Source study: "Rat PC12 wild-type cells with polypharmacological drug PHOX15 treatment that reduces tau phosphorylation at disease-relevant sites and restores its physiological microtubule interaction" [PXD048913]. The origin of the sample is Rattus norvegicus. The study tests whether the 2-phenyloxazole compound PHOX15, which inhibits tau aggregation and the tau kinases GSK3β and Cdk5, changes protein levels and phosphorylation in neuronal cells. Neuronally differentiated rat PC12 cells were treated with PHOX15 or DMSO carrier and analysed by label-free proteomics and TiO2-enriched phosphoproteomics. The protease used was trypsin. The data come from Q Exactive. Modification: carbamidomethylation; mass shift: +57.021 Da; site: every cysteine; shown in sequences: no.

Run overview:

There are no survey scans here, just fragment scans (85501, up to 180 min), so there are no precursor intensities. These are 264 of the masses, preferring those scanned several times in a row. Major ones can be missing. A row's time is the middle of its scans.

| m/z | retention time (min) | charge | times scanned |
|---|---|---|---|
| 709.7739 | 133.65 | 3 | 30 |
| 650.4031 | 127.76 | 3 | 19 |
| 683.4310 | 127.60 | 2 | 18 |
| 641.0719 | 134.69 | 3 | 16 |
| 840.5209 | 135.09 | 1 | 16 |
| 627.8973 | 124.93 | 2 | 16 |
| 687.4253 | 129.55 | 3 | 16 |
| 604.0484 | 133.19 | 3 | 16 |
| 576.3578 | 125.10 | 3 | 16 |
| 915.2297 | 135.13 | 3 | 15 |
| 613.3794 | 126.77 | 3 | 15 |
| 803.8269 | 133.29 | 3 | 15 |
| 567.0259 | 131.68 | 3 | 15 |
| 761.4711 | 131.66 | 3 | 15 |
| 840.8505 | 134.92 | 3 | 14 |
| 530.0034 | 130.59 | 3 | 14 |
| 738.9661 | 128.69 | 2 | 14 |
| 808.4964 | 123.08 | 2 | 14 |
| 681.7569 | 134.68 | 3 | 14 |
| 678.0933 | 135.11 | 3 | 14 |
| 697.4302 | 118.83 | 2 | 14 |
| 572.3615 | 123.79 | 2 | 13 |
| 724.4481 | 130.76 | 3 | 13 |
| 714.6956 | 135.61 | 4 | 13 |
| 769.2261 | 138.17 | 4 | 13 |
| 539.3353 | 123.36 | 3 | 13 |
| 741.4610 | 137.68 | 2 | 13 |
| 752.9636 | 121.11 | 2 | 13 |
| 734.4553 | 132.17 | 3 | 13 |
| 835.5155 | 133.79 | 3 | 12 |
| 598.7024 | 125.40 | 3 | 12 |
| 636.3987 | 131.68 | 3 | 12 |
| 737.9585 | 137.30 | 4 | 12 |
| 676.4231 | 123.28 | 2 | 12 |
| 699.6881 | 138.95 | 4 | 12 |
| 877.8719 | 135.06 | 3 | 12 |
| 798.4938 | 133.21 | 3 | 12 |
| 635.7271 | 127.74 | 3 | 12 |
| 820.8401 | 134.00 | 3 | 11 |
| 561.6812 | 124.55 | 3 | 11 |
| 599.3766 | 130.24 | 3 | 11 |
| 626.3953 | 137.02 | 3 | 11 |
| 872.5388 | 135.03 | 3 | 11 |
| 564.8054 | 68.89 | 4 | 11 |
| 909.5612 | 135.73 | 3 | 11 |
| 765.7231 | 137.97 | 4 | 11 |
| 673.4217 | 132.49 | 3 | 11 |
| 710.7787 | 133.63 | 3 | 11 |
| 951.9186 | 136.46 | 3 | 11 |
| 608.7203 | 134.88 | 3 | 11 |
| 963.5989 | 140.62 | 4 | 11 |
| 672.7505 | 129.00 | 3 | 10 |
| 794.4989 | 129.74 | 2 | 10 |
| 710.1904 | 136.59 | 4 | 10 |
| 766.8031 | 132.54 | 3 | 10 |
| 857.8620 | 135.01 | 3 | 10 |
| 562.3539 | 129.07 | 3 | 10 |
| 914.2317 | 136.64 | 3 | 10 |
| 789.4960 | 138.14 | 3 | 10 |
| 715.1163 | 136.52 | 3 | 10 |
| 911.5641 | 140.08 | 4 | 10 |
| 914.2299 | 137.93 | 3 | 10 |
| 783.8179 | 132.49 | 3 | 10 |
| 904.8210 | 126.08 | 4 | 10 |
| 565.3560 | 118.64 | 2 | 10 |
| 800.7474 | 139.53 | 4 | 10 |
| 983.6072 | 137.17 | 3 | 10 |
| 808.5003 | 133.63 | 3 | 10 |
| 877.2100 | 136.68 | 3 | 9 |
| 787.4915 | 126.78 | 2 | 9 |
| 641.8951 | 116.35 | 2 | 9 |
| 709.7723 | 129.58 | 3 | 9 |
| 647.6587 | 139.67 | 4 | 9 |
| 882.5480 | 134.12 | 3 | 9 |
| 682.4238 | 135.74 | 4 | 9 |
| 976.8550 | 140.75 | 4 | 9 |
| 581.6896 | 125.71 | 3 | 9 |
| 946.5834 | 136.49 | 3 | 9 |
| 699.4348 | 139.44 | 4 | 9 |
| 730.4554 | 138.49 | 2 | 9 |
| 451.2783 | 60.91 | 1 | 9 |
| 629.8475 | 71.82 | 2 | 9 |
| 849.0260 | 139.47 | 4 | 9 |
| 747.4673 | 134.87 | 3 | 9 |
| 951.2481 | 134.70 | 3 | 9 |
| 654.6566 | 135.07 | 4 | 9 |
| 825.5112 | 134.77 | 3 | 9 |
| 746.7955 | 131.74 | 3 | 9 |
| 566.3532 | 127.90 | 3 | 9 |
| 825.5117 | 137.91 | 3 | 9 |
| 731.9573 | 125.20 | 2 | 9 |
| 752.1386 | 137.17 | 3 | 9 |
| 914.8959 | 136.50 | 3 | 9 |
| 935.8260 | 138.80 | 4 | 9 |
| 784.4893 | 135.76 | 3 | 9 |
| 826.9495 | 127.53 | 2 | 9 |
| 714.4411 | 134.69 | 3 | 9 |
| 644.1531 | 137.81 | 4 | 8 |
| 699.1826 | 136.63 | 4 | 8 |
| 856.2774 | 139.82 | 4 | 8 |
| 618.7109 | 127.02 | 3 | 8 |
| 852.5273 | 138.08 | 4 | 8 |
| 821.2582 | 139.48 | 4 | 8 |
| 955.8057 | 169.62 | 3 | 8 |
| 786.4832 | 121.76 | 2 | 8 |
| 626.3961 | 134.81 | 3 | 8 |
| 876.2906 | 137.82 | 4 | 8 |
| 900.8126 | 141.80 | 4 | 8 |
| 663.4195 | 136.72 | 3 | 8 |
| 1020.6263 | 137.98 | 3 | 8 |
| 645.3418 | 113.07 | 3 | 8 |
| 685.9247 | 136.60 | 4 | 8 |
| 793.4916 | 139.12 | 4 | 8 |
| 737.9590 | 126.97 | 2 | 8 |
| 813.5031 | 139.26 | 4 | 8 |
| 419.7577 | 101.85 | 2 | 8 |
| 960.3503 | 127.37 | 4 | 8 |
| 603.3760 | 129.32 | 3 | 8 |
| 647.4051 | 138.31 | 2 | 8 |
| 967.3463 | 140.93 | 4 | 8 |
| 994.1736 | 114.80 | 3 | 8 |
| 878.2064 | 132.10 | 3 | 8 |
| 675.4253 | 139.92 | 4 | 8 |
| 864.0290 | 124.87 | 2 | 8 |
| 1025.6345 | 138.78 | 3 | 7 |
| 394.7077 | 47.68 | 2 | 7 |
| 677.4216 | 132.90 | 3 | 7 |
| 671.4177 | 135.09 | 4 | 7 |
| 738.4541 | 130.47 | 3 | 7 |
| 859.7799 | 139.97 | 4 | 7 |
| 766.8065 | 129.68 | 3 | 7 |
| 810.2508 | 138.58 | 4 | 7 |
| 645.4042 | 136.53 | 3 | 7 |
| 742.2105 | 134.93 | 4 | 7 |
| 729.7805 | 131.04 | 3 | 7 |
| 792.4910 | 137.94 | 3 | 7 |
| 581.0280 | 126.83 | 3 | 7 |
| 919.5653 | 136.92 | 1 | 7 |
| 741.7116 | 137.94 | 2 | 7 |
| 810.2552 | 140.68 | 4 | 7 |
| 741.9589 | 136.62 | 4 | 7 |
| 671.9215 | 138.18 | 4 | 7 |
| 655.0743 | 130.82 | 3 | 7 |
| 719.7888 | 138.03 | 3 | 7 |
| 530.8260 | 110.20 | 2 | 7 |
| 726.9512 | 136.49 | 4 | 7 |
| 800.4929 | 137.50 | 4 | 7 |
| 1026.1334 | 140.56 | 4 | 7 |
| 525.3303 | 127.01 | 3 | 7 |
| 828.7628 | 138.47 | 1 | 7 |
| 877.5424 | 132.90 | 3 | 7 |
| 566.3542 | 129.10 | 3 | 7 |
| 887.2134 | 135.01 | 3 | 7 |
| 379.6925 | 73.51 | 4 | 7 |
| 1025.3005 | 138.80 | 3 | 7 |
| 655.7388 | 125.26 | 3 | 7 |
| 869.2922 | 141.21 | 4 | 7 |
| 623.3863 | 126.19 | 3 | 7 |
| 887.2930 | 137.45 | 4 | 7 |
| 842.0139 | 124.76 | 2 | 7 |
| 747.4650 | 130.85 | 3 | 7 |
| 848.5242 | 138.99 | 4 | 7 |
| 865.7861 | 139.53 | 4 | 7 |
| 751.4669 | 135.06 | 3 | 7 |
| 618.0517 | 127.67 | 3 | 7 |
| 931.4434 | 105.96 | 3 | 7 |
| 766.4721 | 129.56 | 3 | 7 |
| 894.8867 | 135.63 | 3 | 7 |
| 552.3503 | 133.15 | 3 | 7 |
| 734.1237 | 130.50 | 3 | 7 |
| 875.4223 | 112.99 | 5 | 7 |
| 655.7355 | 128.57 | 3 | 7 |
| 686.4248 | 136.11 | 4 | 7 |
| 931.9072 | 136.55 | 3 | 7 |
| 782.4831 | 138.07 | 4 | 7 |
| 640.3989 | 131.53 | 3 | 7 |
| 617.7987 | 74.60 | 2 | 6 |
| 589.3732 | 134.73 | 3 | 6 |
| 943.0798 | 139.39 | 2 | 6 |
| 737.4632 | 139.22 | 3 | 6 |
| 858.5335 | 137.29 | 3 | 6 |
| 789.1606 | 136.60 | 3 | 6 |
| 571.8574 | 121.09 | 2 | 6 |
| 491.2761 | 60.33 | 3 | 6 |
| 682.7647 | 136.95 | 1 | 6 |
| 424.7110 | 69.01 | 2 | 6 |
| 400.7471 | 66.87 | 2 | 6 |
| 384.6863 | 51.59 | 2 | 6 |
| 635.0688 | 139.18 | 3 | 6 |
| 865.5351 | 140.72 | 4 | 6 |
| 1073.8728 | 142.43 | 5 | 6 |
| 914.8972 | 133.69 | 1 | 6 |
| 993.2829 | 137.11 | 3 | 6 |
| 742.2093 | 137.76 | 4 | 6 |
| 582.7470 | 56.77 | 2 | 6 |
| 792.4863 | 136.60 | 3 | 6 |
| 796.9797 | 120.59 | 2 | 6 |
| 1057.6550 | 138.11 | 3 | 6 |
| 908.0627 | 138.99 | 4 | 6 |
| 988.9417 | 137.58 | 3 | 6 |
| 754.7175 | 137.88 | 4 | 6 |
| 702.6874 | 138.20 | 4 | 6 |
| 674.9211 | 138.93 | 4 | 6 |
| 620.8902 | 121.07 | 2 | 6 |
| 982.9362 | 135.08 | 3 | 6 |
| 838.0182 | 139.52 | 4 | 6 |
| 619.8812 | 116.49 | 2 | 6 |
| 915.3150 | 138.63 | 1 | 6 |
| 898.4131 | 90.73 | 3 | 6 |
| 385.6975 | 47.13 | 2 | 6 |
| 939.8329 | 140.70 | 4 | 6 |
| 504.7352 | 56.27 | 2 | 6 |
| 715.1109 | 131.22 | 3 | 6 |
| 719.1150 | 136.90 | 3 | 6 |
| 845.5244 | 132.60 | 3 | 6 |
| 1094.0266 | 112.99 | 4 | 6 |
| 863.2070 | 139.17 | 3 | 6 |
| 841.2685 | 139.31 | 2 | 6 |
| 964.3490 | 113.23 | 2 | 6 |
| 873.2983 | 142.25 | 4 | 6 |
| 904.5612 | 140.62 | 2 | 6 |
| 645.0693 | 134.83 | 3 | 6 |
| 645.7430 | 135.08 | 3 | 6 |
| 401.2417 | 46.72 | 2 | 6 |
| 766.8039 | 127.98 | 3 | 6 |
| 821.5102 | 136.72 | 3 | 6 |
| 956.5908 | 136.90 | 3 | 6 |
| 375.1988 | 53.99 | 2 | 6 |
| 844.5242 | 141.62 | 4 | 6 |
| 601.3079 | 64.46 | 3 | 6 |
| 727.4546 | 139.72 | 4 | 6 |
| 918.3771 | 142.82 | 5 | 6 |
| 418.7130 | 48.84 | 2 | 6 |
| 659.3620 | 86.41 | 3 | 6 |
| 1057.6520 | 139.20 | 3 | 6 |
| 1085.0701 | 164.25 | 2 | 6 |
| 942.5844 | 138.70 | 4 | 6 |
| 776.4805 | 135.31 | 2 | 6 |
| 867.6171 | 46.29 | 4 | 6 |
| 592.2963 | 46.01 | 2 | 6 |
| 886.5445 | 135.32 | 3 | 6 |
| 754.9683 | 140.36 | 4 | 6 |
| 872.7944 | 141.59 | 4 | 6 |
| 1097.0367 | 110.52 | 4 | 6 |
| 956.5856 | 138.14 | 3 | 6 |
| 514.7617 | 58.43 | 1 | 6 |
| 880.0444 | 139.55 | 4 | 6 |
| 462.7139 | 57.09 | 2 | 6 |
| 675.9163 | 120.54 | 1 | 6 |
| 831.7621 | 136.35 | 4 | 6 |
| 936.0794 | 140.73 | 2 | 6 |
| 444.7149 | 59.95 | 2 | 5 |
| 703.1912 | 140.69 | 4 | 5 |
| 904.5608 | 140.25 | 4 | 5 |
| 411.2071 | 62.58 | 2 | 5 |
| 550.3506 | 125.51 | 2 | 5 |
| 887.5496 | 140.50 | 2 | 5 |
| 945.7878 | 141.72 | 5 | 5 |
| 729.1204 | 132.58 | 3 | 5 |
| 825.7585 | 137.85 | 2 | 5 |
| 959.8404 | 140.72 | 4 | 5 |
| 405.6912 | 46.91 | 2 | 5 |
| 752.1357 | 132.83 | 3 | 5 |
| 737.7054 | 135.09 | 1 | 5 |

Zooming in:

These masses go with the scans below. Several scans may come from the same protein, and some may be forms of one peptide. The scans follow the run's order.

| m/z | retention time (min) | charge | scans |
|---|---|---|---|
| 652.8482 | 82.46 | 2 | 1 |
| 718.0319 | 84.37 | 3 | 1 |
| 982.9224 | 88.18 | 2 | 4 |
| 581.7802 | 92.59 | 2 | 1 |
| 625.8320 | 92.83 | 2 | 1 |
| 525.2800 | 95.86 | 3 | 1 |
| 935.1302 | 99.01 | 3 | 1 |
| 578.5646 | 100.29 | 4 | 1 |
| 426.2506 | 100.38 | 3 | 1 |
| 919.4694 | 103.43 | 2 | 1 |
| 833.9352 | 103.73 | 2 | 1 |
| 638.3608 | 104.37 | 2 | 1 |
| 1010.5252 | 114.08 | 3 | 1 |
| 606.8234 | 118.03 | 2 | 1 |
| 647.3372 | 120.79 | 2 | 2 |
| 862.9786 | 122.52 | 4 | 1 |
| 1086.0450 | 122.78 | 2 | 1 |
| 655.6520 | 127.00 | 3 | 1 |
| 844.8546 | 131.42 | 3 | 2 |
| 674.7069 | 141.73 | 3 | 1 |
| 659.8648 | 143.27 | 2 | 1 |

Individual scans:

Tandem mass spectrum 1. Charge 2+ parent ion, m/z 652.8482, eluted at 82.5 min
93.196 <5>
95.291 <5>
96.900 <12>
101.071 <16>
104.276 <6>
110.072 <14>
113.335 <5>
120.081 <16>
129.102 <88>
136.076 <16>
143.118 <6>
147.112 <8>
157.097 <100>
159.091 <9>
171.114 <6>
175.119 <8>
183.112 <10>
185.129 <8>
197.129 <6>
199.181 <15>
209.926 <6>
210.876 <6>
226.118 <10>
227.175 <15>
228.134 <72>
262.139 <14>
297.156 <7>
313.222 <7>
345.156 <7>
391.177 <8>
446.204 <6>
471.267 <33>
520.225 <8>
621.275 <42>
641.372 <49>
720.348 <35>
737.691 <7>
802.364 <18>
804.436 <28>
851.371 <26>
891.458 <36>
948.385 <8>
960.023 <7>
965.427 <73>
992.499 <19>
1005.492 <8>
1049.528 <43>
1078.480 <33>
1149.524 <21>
Candidate peptides:
1. VGVGTSYGLPQAR (0.99)
From: Neurobeachin (Nbea, A0A8I6AP41)
Interpreted peaks:
ion	m/z
b2	157.097
a2	129.102
y6	641.372
y10	1049.528
y4	471.267
y7	804.436
Y immonium	136.076
Q immonium	101.071
int(PQ)	226.118
y1	175.119
int(PQA)	297.156
int(GL-CO)	143.118
int(GL)	171.114
Likely interfering peptide: GVAINMVTEEDK, 2+, precursor 653.32. Ions: y1 147.112, b3 228.134, y2 262.139, y4 520.225, y5 621.275, y8 965.427

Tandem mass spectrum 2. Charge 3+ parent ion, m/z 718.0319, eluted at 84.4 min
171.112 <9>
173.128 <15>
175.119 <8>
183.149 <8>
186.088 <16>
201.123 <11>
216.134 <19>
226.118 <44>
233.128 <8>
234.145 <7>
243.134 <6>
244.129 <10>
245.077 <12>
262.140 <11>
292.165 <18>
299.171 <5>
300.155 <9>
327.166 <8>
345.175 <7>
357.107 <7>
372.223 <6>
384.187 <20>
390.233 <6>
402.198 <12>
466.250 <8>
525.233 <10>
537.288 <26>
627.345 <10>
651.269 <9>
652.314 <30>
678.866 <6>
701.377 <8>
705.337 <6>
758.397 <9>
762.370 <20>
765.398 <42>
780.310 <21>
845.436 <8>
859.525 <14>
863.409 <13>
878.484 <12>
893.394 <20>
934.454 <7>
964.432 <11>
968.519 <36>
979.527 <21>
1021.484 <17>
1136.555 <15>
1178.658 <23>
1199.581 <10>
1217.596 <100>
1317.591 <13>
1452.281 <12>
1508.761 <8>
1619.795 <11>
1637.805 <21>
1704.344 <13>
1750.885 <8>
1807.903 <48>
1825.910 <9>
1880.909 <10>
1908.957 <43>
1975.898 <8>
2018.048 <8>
Candidate peptides:
1. (carb)-SLTGIEYKPVSATGAEDKDK (0.90)
From: Bifunctional glutamate/proline--tRNA ligase (Eprs1, A0A8I6GJ92)
Interpreted peaks:
ion	m/z
y12	1217.596
y17	1807.903
b2-H2O	226.118
y18	1908.957
y15	1637.805
b4-H2O	384.187
y7	762.370
a2	216.134
int(YK)	292.165
y10	1021.484
y8	863.409
int(ED)	245.077
b4	402.198
y15-H2O	1619.795
y2	262.140
b2	244.129
y12-H2O	1199.581
int(GIE)	300.155
int(GI)	171.112
y14	1508.761
y16	1750.885
b3-H2O	327.166
y9	934.454
b3	345.175
int(IE)	243.134
y3-H2O	372.223
y3	390.233
y6	705.337

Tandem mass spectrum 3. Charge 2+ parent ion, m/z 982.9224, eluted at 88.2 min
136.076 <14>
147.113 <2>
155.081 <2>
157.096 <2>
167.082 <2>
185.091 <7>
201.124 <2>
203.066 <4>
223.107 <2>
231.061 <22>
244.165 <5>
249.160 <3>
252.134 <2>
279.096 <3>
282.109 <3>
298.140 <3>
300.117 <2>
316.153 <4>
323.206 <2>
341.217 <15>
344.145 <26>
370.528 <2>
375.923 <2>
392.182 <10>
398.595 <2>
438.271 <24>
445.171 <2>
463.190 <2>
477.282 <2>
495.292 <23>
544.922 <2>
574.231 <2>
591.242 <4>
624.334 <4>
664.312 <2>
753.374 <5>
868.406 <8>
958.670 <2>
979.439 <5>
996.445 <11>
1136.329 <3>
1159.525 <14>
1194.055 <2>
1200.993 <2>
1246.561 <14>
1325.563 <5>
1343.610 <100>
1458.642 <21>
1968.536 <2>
Candidate peptides:
1. DDLYDPSYQDEEGPPPK (0.99)
From: Stearoyl-CoA desaturase 2 (Scd2, Q6P7B9)
Interpreted peaks:
ion	m/z
y12	1343.610
b3	344.145
y4	438.271
y5	495.292
b2	231.061
y13	1458.642
y3	341.217
y11	1246.561
Y immonium	136.076
y10	1159.525
int(DLY)	392.182
y8	868.406
int(PS)	185.091
y2	244.165
y7	753.374
y9-NH3	979.439
y6	624.334
int(PSYQD)	591.242
a2	203.066
a3	316.153
int(DPS-H2O)	282.109
int(YD)	279.096
int(PS-CO)	157.096
int(DPS)	300.117
y3-H2O	323.206
int(GP)	155.081
int(GPP)	252.134
int(PS-H2O)	167.082
y1	147.113

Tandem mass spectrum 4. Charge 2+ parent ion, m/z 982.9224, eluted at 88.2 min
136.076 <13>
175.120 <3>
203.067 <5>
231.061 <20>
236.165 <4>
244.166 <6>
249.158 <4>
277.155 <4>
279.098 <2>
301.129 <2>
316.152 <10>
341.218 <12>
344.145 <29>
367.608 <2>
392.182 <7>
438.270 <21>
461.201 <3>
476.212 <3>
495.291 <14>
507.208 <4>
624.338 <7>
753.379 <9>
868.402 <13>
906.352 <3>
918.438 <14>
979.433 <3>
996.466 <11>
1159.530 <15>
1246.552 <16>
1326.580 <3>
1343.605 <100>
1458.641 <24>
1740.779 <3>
The same precursor as scan 3 and at about the same time. Shared peaks include scan 3's y5, y6, y7, y8, y10, y11, y12 and y13.
Candidate peptides:
1. DDLYDPSYQDEEGPPPK (0.99)
From: Stearoyl-CoA desaturase 2 (Scd2, Q6P7B9)
Interpreted peaks:
ion	m/z
y12	1343.605
b3	344.145
y13	1458.641
y4	438.270
b2	231.061
y11	1246.552
y10	1159.530
y5	495.291
y8	868.402
Y immonium	136.076
y3	341.218
y9	996.466
a3	316.152
y7	753.379
int(DLY)	392.182
y6	624.338
y2	244.166
a2	203.067
b4	507.208
int(LY-CO)	249.158
int(LY)	277.155
y12-NH3	1326.580
y9-NH3	979.433
int(PSYQ)	476.212
int(YD)	279.098

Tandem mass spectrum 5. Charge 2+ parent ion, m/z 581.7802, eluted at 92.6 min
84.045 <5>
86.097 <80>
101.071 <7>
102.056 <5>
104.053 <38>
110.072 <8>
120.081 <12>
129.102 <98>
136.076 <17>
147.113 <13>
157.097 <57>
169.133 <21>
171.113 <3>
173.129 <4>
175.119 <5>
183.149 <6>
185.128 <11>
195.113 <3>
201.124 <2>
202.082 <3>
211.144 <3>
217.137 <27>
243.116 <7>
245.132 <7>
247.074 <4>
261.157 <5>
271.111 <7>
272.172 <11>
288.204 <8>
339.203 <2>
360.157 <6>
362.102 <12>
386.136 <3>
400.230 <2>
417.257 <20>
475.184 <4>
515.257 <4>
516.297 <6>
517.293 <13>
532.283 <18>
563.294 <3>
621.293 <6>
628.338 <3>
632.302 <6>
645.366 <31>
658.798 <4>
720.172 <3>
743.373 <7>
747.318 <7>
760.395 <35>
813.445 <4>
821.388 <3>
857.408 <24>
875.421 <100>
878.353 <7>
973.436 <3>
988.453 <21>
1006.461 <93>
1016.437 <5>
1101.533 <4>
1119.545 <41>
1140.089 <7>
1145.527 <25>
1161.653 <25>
Candidate peptides:
1. (carb)-LMDDLDRNK (0.90)
From: Protein S100-A6 (S100a6, P05964)
Interpreted peaks:
ion	m/z
y7	875.421
a1	129.102
y8	1006.461
L/I immonium	86.097
b1	157.097
M immonium	104.053
y6	760.395
y5	645.366
y7-H2O	857.408
y8-H2O	988.453
y3	417.257
y4	532.283
y1	147.113
int(MDD)	362.102
y6-NH3	743.373
b8	1016.437
y2	261.157
y4-NH3	515.257
int(MDDL)	475.184
int(MD)	247.074
y5-NH3	628.338
y3-NH3	400.230

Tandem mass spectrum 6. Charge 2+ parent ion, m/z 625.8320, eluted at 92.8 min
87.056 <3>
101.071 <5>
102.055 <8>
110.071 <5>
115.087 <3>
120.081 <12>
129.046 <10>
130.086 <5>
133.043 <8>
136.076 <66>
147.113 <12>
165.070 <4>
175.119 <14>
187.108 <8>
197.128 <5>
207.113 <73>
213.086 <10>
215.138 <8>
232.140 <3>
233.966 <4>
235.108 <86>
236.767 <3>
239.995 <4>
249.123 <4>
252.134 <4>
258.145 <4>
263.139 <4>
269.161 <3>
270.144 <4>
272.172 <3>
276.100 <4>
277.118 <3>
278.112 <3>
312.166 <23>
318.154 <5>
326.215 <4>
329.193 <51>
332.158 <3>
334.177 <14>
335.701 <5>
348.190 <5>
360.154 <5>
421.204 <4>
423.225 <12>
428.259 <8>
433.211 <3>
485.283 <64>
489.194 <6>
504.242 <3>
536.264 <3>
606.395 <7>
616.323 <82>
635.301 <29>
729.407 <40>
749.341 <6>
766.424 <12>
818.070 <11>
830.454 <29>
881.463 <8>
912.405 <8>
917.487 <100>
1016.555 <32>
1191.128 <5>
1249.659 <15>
Candidate peptides:
1. AYVSTLMGVPGR (0.99)
From: Eukaryotic translation initiation factor 3 subunit F (Eif3f, D4AC36)
Interpreted peaks:
ion	m/z
y9	917.487
b2	235.108
y6	616.323
a2	207.113
Y immonium	136.076
y5	485.283
y3	329.193
y7	729.407
y10	1016.555
y8	830.454
y3-NH3	312.166
y1	175.119
b3	334.177
y4	428.259
int(VS)	187.108
int(TL)	215.138
int(VP)	197.128
int(YV)	263.139
b4	421.204
b5-H2O	504.242
int(STLM)	433.211
y2	232.140

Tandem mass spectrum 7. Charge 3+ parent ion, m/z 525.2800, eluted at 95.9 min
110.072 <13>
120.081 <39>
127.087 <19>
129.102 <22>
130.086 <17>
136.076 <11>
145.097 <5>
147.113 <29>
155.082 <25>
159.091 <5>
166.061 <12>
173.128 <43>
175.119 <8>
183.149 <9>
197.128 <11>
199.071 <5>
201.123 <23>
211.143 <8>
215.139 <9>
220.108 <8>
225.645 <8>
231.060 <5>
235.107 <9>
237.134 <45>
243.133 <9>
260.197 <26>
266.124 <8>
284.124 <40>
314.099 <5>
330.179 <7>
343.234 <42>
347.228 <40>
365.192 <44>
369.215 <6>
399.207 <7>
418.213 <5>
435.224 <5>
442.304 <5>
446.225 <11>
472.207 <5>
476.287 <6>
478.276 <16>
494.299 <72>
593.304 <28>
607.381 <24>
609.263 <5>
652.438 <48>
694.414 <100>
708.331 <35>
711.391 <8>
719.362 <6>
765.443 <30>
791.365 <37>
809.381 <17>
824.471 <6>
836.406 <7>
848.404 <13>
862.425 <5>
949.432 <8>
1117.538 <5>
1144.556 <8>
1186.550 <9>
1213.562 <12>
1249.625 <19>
Candidate peptides:
1. VHQLDDTASIFSLK (0.99)
From: Cyclin-dependent kinase 18 (Cdk18, O35832)
Interpreted peaks:
ion	m/z
y6	694.414
y4	494.299
b2	237.134
b3	365.192
int(SI-CO)	173.128
y3	347.228
F immonium	120.081
b7-H2O	791.365
b6	708.331
y7	765.443
y1	147.113
b5	593.304
y2	260.197
y5	607.381
int(SI)	201.123
y1-H2O	129.102
b7	809.381
y1-NH3	130.086
b4	478.276
H immonium	110.072
int(FS)	235.107
b9-H2O	949.432
int(HQ)	266.124
y4-H2O	476.287
int(QLDD)	472.207
int(DD)	231.060
int(SIFS)	435.224
Likely interfering peptide: GPELPLVPVK, 2+, precursor 524.82. Ions: b2 155.082, b3 284.124, y3 343.234, y4 442.304, y6 652.438

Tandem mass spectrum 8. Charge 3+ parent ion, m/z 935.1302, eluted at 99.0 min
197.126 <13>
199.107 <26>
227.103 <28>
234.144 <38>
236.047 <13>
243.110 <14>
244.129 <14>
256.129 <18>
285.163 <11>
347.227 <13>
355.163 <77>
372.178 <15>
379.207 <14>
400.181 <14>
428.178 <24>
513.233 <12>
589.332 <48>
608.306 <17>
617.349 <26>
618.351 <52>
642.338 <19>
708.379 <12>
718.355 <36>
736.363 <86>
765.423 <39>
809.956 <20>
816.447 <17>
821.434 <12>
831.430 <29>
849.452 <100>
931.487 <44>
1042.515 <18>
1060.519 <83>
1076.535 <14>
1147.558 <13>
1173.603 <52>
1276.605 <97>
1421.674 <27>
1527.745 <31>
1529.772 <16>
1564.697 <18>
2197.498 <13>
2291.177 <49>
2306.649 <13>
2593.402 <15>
Candidate peptides:
1. EEIVHQLPSNEPEQLEDNINQISK (0.99)
From: Adenylate kinase isoenzyme 6 (Ak6, Q5EB68)
Interpreted peaks:
ion	m/z
b7	849.452
b11	1276.605
b6	736.363
y9	1060.519
y10	1173.603
y5	589.332
y8	931.487
y2	234.144
b6-H2O	718.355
y13	1527.745
b7-H2O	831.430
int(EP)	227.103
int(EP-CO)	199.107
int(PSNE)	428.178
y11-H2O++	642.338
y9-H2O	1042.515
y7	816.447
b5	608.306
b3	372.178
int(HQL)	379.207
int(NQ)	243.110
b10	1147.558
y3	347.227

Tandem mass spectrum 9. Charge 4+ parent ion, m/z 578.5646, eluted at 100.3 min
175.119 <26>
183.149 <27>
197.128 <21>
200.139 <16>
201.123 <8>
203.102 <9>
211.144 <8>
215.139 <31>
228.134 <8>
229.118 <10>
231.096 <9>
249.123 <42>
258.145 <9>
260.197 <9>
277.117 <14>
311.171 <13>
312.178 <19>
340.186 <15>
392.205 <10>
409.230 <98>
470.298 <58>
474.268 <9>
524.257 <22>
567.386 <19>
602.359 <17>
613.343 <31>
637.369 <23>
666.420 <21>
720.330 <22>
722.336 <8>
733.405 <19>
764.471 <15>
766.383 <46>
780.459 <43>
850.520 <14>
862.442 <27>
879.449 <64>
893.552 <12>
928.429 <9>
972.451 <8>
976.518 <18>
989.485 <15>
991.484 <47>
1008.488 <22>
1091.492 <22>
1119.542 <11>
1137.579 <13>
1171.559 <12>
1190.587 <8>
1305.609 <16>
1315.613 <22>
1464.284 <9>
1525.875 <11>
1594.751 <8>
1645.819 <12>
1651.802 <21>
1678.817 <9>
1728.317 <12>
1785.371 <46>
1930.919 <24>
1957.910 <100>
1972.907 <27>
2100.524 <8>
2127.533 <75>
Candidate peptides:
1. KEVIPVNILDAQEEMKEVAR (0.99)
From: Bifunctional glutamate/proline--tRNA ligase (Eprs1, A0A8I6GJ92)
Interpreted peaks:
ion	m/z
b4	470.298
y8	991.484
y13++	766.383
b7	780.459
y7	862.442
y1	175.119
b6	666.420
y6	733.405
y5	602.359
y11	1305.609
b3-NH3	340.186
int(PVN)	311.171
y14	1645.819
b8	893.552
y9	1119.542
y4	474.268
b2	258.145
y10	1190.587

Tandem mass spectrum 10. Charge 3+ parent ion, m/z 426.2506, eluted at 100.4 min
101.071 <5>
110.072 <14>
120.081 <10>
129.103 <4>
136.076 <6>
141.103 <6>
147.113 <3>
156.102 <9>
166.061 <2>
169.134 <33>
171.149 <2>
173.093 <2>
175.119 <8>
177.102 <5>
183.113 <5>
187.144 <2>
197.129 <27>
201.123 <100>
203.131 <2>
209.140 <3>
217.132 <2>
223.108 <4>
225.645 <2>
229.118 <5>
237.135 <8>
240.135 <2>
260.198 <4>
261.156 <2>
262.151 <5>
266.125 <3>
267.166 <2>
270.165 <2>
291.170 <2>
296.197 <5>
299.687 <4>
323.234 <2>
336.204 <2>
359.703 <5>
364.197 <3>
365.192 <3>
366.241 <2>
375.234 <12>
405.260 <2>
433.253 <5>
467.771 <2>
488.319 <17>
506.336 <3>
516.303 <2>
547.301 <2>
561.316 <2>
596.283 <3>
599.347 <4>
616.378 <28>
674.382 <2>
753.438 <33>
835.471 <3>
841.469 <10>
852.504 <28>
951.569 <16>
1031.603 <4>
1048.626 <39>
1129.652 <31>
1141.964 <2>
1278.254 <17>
Candidate peptides:
1. DIPVVHQLLSR (0.99)
From: Glycylpeptide N-tetradecanoyltransferase 1 (Nmt1, Q8K1Q0)
Interpreted peaks:
ion	m/z
a2	201.123
y9	1048.626
y6	753.438
int(PV-CO)	169.134
y5	616.378
y7	852.504
int(PV)	197.129
y4	488.319
y8	951.569
H immonium	110.072
y3	375.234
y1	175.119
int(VH)	237.135
int(PVVH)	433.253
int(PVV)	296.197
b2	229.118
y2	262.151
Q immonium	101.071
y5-H2O++	299.687
y9-NH3	1031.603
y5-NH3	599.347
y7-NH3	835.471
int(HQ)	266.125
int(VHQ)	365.192
int(VH-CO)	209.140
int(VVH)	336.204
y9-NH3++	516.303
int(PVVHQ)	561.316

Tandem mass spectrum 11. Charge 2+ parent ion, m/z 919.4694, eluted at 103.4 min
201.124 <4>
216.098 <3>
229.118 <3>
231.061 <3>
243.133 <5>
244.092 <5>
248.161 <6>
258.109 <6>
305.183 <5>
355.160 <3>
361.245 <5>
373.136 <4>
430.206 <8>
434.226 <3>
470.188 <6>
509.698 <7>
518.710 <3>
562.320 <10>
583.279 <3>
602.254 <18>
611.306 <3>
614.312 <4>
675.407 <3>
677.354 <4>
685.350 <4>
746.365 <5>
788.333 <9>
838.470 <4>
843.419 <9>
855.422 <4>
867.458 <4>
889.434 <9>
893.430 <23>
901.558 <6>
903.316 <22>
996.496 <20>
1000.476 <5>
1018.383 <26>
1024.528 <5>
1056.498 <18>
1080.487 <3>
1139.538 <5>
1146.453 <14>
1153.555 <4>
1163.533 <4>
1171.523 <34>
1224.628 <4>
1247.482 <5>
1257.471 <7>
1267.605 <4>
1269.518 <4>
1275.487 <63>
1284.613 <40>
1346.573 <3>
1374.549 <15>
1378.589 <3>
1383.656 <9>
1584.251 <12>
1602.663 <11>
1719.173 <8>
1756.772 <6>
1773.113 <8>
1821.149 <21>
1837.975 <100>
Candidate peptides:
1. KEENLAEWYSQVITK (0.90)
From: Bifunctional glutamate/proline--tRNA ligase (Eprs1, A0A8I6GJ92)
Interpreted peaks:
ion	m/z
y2	248.161
y3	361.245
b8	1000.476
y14++	855.422
b9	1163.533
y7	838.470
y10	1224.628
b6	685.350
b5	614.312
y6	675.407

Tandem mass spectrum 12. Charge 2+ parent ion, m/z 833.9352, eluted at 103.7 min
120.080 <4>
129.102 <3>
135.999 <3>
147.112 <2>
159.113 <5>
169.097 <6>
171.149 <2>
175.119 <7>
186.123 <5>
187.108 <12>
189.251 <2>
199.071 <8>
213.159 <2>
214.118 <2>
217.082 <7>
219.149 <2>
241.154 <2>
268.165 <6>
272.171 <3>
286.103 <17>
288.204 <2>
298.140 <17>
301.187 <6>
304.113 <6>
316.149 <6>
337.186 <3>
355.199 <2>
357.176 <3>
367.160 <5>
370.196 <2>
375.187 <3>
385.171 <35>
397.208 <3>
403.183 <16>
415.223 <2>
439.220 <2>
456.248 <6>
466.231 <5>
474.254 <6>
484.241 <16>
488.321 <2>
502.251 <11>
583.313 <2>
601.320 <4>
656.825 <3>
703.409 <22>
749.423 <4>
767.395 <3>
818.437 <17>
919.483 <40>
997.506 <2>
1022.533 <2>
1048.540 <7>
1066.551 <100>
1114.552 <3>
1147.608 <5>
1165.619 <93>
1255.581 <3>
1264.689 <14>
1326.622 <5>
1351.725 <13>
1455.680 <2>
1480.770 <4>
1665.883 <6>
Candidate peptides:
1. VSESVVFTDTNSILR (0.99)
From: Bifunctional glutamate/proline--tRNA ligase (Eprs1, A0A8I6GJ92)
Interpreted peaks:
ion	m/z
y9	1066.551
y10	1165.619
y8	919.483
b4-H2O	385.171
y6	703.409
int(SES-H2O)	286.103
b3-H2O	298.140
y7	818.437
b5-H2O	484.241
b4	403.183
y11	1264.689
y12	1351.725
b2	187.108
b5	502.251
int(SE-H2O)	199.071
int(SE)	217.082
y9-H2O	1048.540
y1	175.119
int(SES)	304.113
a5	474.254
b2-H2O	169.097
b3	316.149
y10-H2O	1147.608
a2	159.113
F immonium	120.080
b6	601.320
y13	1480.770
a4	375.187
y10++	583.313
y2	288.204
y4	488.321

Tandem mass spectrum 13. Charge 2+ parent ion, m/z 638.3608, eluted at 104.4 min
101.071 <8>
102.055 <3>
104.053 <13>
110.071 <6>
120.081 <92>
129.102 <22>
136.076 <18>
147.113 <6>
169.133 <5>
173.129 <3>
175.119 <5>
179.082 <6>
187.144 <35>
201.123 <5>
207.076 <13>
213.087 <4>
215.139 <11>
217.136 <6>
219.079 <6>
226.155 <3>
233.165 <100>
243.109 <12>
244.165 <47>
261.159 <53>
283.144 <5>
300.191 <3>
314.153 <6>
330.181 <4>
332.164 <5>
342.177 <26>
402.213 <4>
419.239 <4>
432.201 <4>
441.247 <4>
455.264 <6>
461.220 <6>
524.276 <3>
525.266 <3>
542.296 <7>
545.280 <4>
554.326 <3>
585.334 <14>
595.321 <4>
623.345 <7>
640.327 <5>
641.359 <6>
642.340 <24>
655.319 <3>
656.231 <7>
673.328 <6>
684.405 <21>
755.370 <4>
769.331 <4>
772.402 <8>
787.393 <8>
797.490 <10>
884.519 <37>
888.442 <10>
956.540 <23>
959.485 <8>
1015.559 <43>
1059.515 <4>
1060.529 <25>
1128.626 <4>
Candidate peptides:
1. FLMSLVNQVPK (0.99)
From: Eukaryotic translation initiation factor 3 subunit F (Eif3f, D4AC36)
Interpreted peaks:
ion	m/z
a2	233.165
F immonium	120.081
b2	261.159
y2	244.165
y9	1015.559
y8	884.519
int(VNQ)	342.177
y1-H2O	129.102
y6	684.405
y5	585.334
M immonium	104.053
int(NQ)	243.109
y7	797.490
Q immonium	101.071
y1	147.113
b4-H2O	461.220
int(LMS-H2O)	314.153
int(MS)	219.079
int(LVNQ)	455.264
int(LMS)	332.164
int(SL)	201.123
int(VNQV)	441.247
y2-H2O	226.155
int(SLV)	300.191
int(SL-CO)	173.129

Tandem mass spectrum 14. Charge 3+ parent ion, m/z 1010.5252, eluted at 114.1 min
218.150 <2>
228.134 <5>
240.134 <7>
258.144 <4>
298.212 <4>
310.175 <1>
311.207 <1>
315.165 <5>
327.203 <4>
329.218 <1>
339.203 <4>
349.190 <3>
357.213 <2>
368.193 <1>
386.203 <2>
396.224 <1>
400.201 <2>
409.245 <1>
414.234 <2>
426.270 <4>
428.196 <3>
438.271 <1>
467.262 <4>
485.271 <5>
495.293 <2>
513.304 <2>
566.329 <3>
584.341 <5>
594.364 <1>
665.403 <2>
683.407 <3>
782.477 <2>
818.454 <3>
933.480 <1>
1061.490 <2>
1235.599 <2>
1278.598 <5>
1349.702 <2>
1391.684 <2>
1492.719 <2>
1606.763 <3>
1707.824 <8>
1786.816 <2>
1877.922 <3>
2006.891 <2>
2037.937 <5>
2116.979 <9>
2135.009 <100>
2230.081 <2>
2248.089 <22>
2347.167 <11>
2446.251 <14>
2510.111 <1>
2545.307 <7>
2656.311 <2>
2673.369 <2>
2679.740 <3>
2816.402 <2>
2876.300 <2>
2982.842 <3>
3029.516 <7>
Candidate peptides:
1. VASVQVVVIPCGITNTLSEEDREALMAK (0.99)
From: Bifunctional glutamate/proline--tRNA ligase (Eprs1, A0A8I6GJ92)
Interpreted peaks:
ion	m/z
y19	2135.009
y20	2248.089
y22	2446.251
y21	2347.167
y19-H2O	2116.979
y15	1707.824
y23	2545.307
b3-H2O	240.134
y18	2037.937
int(SVQ)	315.165
b6	584.341
b5	485.271
y11	1278.598
int(VQ)	228.134
b3	258.144
int(VQV)	327.203
int(VVV)	298.212
b4-H2O	339.203
int(VQVV)	426.270
b5-H2O	467.262
y14	1606.763
b6-H2O	566.329
b7	683.407
int(IPCG)	428.196
y17	1877.922
y7	818.454
y3	349.190
y12	1391.684
int(SVQV)	414.234
y13	1492.719
y24-NH3	2656.311
y24	2673.369
int(ASVQ)	386.203
b7-H2O	665.403
y20-H2O	2230.081
b8	782.477
y2	218.150
b4	357.213
y8	933.480
a4	329.218

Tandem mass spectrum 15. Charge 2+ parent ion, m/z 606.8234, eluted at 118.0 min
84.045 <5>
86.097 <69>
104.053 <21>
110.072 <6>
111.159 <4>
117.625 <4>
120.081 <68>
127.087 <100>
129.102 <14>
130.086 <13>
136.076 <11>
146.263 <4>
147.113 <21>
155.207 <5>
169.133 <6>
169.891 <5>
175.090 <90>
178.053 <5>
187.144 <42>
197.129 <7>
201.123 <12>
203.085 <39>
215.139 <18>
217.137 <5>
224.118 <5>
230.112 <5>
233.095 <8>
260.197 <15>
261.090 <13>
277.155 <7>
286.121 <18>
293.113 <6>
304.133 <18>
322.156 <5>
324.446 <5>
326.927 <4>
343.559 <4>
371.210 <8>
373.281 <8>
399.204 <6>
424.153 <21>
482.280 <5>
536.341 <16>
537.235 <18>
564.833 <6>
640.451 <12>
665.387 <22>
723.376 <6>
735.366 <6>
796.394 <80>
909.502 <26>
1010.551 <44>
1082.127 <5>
Candidate peptides:
1. AMTLMEYLIK (0.99)
From: Epsin-1 (Epn1, O88339)
Interpreted peaks:
ion	m/z
a2	175.090
L/I immonium	86.097
y8	1010.551
int(TL-CO)	187.144
b2	203.085
y5	665.387
int(MEY)	424.153
M immonium	104.053
y1	147.113
int(LMEY)	537.235
b3-H2O	286.121
int(TL)	215.139
b3	304.133
y4	536.341
y2	260.197
y1-H2O	129.102
y1-NH3	130.086
int(ME)	261.090
Y immonium	136.076
int(MT)	233.095
y3	373.281
int(TL-H2O)	197.129
int(YL)	277.155
int(EY)	293.113
b4-H2O	399.204
E-H2O immonium	84.045

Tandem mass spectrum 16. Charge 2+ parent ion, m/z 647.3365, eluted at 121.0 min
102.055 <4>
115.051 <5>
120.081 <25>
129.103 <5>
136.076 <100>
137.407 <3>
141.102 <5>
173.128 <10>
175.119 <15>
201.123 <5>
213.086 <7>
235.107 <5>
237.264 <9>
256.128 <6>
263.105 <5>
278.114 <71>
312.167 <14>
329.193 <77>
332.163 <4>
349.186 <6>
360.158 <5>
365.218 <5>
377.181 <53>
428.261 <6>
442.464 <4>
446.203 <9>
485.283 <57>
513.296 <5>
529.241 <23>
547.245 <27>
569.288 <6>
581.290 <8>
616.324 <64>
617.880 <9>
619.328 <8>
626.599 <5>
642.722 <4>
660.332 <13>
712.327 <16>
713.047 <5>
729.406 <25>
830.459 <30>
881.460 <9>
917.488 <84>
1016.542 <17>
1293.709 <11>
Compared with scan 6, the neutral mass is about 43.01 Da heavier. Shared peaks include that scan's y1, y3, y4, y5, y6, y7, y8 and y9. Shifted by that mass: scan 6's b2 to 278.114, b3 to 377.181.
Candidate peptides:
1. (carb)-AYVSTLMGVPGR (0.90)
From: Eukaryotic translation initiation factor 3 subunit F (Eif3f, D4AC36)
Interpreted peaks:
ion	m/z
Y immonium	136.076
y9	917.488
y3	329.193
b2	278.114
y6	616.324
y5	485.283
b3	377.181
y8	830.459
b5-H2O	547.245
y7	729.406
y1	175.119
y3-NH3	312.167
b6-H2O	660.332
b4-H2O	446.203
a3	349.186
y4	428.261
b1	115.051

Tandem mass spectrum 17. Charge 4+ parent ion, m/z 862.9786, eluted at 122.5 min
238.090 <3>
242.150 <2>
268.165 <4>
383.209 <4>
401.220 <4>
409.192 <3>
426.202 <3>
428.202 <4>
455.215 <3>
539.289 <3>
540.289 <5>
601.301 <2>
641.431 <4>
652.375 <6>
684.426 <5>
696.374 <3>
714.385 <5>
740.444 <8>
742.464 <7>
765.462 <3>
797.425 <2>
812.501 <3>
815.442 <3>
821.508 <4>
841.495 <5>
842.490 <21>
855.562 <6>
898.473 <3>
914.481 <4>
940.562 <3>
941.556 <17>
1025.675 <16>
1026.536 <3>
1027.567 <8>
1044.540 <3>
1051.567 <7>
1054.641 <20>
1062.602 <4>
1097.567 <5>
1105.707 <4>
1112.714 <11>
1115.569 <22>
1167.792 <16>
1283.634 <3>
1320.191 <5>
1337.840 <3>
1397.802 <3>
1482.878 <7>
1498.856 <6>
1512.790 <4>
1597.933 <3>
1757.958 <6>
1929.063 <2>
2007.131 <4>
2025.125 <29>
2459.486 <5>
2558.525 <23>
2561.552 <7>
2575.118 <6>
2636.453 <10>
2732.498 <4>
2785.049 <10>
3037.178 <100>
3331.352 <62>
Candidate peptides:
1. ITWLAETTQALPVPAVCVTYEHLITKPVLGK (0.90)
From: Bifunctional glutamate/proline--tRNA ligase (Eprs1, A0A8I6GJ92)
Interpreted peaks:
ion	m/z
y18	2025.125
b10	1115.569
y15	1757.958
y13	1498.856
y8	855.562
b10-H2O	1097.567
b6	714.385
y10	1105.707
y19++	1062.602
b3-H2O	383.209
y18-H2O	2007.131
int(VPA)	268.165
b3	401.220
y6	641.431
b6-H2O	696.374
b9	1044.540
y12	1397.802
y14	1597.933
b8-H2O	898.473
b7	815.442
b9-H2O	1026.536
b7-H2O	797.425

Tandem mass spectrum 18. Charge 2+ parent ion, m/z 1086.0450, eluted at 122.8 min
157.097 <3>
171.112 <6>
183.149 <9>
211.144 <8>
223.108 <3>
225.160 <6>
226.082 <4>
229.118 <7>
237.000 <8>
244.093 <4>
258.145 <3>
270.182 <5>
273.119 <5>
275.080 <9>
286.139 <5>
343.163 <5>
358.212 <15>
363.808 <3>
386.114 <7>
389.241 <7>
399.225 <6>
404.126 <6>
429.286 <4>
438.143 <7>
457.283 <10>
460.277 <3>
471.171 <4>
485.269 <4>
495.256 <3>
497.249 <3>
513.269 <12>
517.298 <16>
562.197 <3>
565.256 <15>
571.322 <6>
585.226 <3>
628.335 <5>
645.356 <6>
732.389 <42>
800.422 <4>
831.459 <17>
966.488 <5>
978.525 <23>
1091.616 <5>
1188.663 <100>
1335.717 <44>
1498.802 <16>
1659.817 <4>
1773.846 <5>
Candidate peptides:
1. LGVENCYFPIFVSQGALEK (0.99)
From: Bifunctional glutamate/proline--tRNA ligase (Eprs1, A0A8I6GJ92)
Interpreted peaks:
ion	m/z
y11	1188.663
y12	1335.717
y7	732.389
y9	978.525
y8	831.459
y13	1498.802
y5	517.298
int(FPI)	358.212
b5	513.269
int(PIFV)	457.283
int(NC)	275.080
int(PI-CO)	183.149
int(PI)	211.144
int(NCY)	438.143
y3	389.241
int(ENC-H2O)	386.114
int(VE)	229.118
y6	645.356
int(ENC)	404.126
b4	399.225
b2	171.112
y10	1091.616
b3	270.182
int(SQG)	273.119
int(VEN)	343.163
y6-NH3	628.335
int(GVE)	286.139
int(CYF)	471.171
int(EN)	244.093
int(EN-H2O)	226.082
a5	485.269
y2-H2O	258.145
b5-H2O	495.256
y4	460.277
int(GV)	157.097

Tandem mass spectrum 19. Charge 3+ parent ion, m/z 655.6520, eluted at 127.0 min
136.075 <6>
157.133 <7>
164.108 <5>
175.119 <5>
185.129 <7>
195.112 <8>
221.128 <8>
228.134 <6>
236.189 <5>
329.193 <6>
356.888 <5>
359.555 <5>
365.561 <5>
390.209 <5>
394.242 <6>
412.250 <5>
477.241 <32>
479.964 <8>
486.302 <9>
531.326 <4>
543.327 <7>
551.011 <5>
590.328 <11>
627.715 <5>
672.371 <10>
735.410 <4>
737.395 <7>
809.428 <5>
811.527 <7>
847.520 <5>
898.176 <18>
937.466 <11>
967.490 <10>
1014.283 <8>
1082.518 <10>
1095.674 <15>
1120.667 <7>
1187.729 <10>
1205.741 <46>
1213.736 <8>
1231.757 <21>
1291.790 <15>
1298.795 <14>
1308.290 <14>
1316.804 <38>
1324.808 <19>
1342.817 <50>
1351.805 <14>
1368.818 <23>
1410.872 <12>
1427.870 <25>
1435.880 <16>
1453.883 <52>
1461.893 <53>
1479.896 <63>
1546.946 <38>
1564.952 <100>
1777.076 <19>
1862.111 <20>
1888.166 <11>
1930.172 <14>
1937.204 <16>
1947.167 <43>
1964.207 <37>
Candidate peptides:
1. FAGGDYTTTLEAFISASGR with an M+1 precursor (0.85)
2. something unlisted (0.15)
From: Bifunctional glutamate/proline--tRNA ligase (Eprs1, A0A8I6GJ92)
Interpreted peaks:
ion	m/z
y5	477.241
y6	590.328
y9	937.466
y7	737.395
Y immonium	136.075
y4	390.209
y1	175.119

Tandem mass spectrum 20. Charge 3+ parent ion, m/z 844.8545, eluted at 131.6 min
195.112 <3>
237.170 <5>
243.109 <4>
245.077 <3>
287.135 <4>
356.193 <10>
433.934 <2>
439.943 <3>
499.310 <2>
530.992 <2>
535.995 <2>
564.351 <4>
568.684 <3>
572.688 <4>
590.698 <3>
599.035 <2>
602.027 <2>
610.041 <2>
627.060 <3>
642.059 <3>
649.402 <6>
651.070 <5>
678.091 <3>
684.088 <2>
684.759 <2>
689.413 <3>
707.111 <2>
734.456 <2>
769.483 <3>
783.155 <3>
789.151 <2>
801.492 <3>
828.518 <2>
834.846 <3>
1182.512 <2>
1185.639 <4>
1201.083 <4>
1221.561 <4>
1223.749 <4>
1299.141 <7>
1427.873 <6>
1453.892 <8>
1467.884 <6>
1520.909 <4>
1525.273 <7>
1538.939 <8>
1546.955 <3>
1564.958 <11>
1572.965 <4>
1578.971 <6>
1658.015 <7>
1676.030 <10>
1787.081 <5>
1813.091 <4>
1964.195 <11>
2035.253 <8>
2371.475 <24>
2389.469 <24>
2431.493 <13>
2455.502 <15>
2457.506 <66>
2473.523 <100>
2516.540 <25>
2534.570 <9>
Candidate peptides: no confident match

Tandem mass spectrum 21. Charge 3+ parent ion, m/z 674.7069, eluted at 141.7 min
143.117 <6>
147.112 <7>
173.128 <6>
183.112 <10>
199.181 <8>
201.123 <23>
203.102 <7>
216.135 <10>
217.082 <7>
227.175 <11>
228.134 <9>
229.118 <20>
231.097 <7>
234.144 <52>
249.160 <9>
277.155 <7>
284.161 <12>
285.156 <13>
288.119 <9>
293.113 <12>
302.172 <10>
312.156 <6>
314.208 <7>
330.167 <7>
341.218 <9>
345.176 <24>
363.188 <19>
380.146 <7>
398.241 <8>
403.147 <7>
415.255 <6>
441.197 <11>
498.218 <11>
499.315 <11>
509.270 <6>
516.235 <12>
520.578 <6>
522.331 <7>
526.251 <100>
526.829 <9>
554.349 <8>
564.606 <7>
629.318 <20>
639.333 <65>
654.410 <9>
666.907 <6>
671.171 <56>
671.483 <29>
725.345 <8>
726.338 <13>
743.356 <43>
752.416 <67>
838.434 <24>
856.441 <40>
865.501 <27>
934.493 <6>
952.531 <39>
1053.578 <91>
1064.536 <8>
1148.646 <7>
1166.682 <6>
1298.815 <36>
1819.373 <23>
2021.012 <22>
Candidate peptides:
1. LDTEGINLLTSLLLYESK (0.99)
From: Cyclin-dependent kinase 18 (Cdk18, O35832)
Interpreted peaks:
ion	m/z
y4	526.251
y9	1053.578
y6	752.416
y5	639.333
y2	234.144
b7	743.356
b8	856.441
y8	952.531
y7	865.501
y3-H2O	345.176
b8-H2O	838.434
a2	201.123
b2	229.118
b6	629.318
y3	363.188
b7-NH3	726.338
int(GIN)	285.156
b5	516.235
int(YE)	293.113
int(LL)	227.175
b5-H2O	498.218
b4-H2O	441.197
a3	302.172
y2-H2O	216.135
int(LY-CO)	249.160
int(TEG)	288.119
int(IN)	228.134
int(INL)	341.218
b7-H2O	725.345
int(GINL)	398.241
int(LL-CO)	199.181
int(TE)	231.097
int(SLL)	314.208
int(LY)	277.155
int(YES)	380.146
y1	147.112
y10-H2O	1148.646
int(DT)	217.082
int(DTEG)	403.147
int(TE-CO)	203.102
b3	330.167
y10	1166.682
int(LLTS)	415.255
b3-H2O	312.156

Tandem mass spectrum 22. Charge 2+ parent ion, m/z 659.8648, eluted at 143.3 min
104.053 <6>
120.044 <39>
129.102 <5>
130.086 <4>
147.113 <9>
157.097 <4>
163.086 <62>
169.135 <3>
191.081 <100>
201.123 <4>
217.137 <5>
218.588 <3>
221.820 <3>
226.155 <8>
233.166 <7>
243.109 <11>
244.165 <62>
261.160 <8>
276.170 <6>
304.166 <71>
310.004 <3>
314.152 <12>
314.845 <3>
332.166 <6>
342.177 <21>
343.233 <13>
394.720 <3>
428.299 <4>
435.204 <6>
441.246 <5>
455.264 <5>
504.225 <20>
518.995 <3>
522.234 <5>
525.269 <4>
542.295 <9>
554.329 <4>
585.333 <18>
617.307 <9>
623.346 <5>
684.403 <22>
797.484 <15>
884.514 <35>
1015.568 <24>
Compared with scan 13, this peptide measures about 43.01 Da heavier. Shared peaks include scan 13's y1, y2, y5, y6, y7, y8 and y9. Shifted by that mass: scan 13's b2 to 304.166.
Candidate peptides:
1. (carb)-FLMSLVNQVPK (0.90)
From: Eukaryotic translation initiation factor 3 subunit F (Eif3f, D4AC36)
Interpreted peaks:
ion	m/z
b1	191.081
b2	304.166
y2	244.165
a1	163.086
y8	884.514
y9	1015.568
y6	684.403
int(VNQ)	342.177
b4-H2O	504.225
y5	585.333
y7	797.484
y3	343.233
int(NQ)	243.109
y1	147.113
b5-H2O	617.307
y2-H2O	226.155
b3	435.204
a2	276.170
M immonium	104.053
y1-H2O	129.102
int(VNQV)	441.246
b4	522.234
int(SL)	201.123
y1-NH3	130.086

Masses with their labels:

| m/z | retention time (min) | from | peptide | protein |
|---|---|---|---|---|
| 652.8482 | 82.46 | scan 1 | VGVGTSYGLPQAR | Nbea |
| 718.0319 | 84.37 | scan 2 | (carb)-SLTGIEYKPVSATGAEDKDK | Eprs1 |
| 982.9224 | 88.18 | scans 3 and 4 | DDLYDPSYQDEEGPPPK | Scd2 |
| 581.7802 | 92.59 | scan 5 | (carb)-LMDDLDRNK | S100a6 |
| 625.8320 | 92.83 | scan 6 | AYVSTLMGVPGR | Eif3f |
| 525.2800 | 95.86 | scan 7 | VHQLDDTASIFSLK | Cdk18 |
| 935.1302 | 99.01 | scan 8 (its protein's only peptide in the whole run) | EEIVHQLPSNEPEQLEDNINQISK | Ak6 (rests on one peptide) |
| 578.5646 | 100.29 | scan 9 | KEVIPVNILDAQEEMKEVAR | Eprs1 |
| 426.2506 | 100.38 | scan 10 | DIPVVHQLLSR | Nmt1 |
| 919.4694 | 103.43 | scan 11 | KEENLAEWYSQVITK | Eprs1 |
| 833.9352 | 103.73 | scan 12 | VSESVVFTDTNSILR | Eprs1 |
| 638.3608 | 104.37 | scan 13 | FLMSLVNQVPK | Eif3f |
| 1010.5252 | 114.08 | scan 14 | VASVQVVVIPCGITNTLSEEDREALMAK | Eprs1 |
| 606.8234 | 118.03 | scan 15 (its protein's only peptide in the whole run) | AMTLMEYLIK | Epn1 (rests on one peptide) |
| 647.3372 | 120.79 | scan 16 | (carb)-AYVSTLMGVPGR | Eif3f |
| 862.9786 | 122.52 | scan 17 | ITWLAETTQALPVPAVCVTYEHLITKPVLGK | Eprs1 |
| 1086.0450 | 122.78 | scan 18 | LGVENCYFPIFVSQGALEK | Eprs1 |
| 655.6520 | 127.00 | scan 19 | FAGGDYTTTLEAFISASGR with an M+1 precursor | Eprs1 |
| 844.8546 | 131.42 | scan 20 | unknown | - |
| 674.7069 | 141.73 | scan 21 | LDTEGINLLTSLLLYESK | Cdk18 |
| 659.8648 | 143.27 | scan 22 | (carb)-FLMSLVNQVPK | Eif3f |

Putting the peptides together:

- Scans 2, 9, 11, 12, 14, 17, 18 and 19: 8 peptides of Bifunctional glutamate/proline--tRNA ligase (Eprs1, A0A8I6GJ92). These scans cover residues 42-56, 520-539, 614-644, 951-970, 1027-1041, 1078-1096, 1223-1241 and 1306-1333 of its 1519 residues.
- Scans 6, 13, 16 and 22: 2 peptides of Eukaryotic translation initiation factor 3 subunit F (Eif3f, D4AC36). These scans cover residues 219-230 and 311-321 of its 361 residues.
- Scans 7 and 21: 2 peptides of Cyclin-dependent kinase 18 (Cdk18, O35832). These scans cover residues 371-388 and 409-422 of its 451 residues.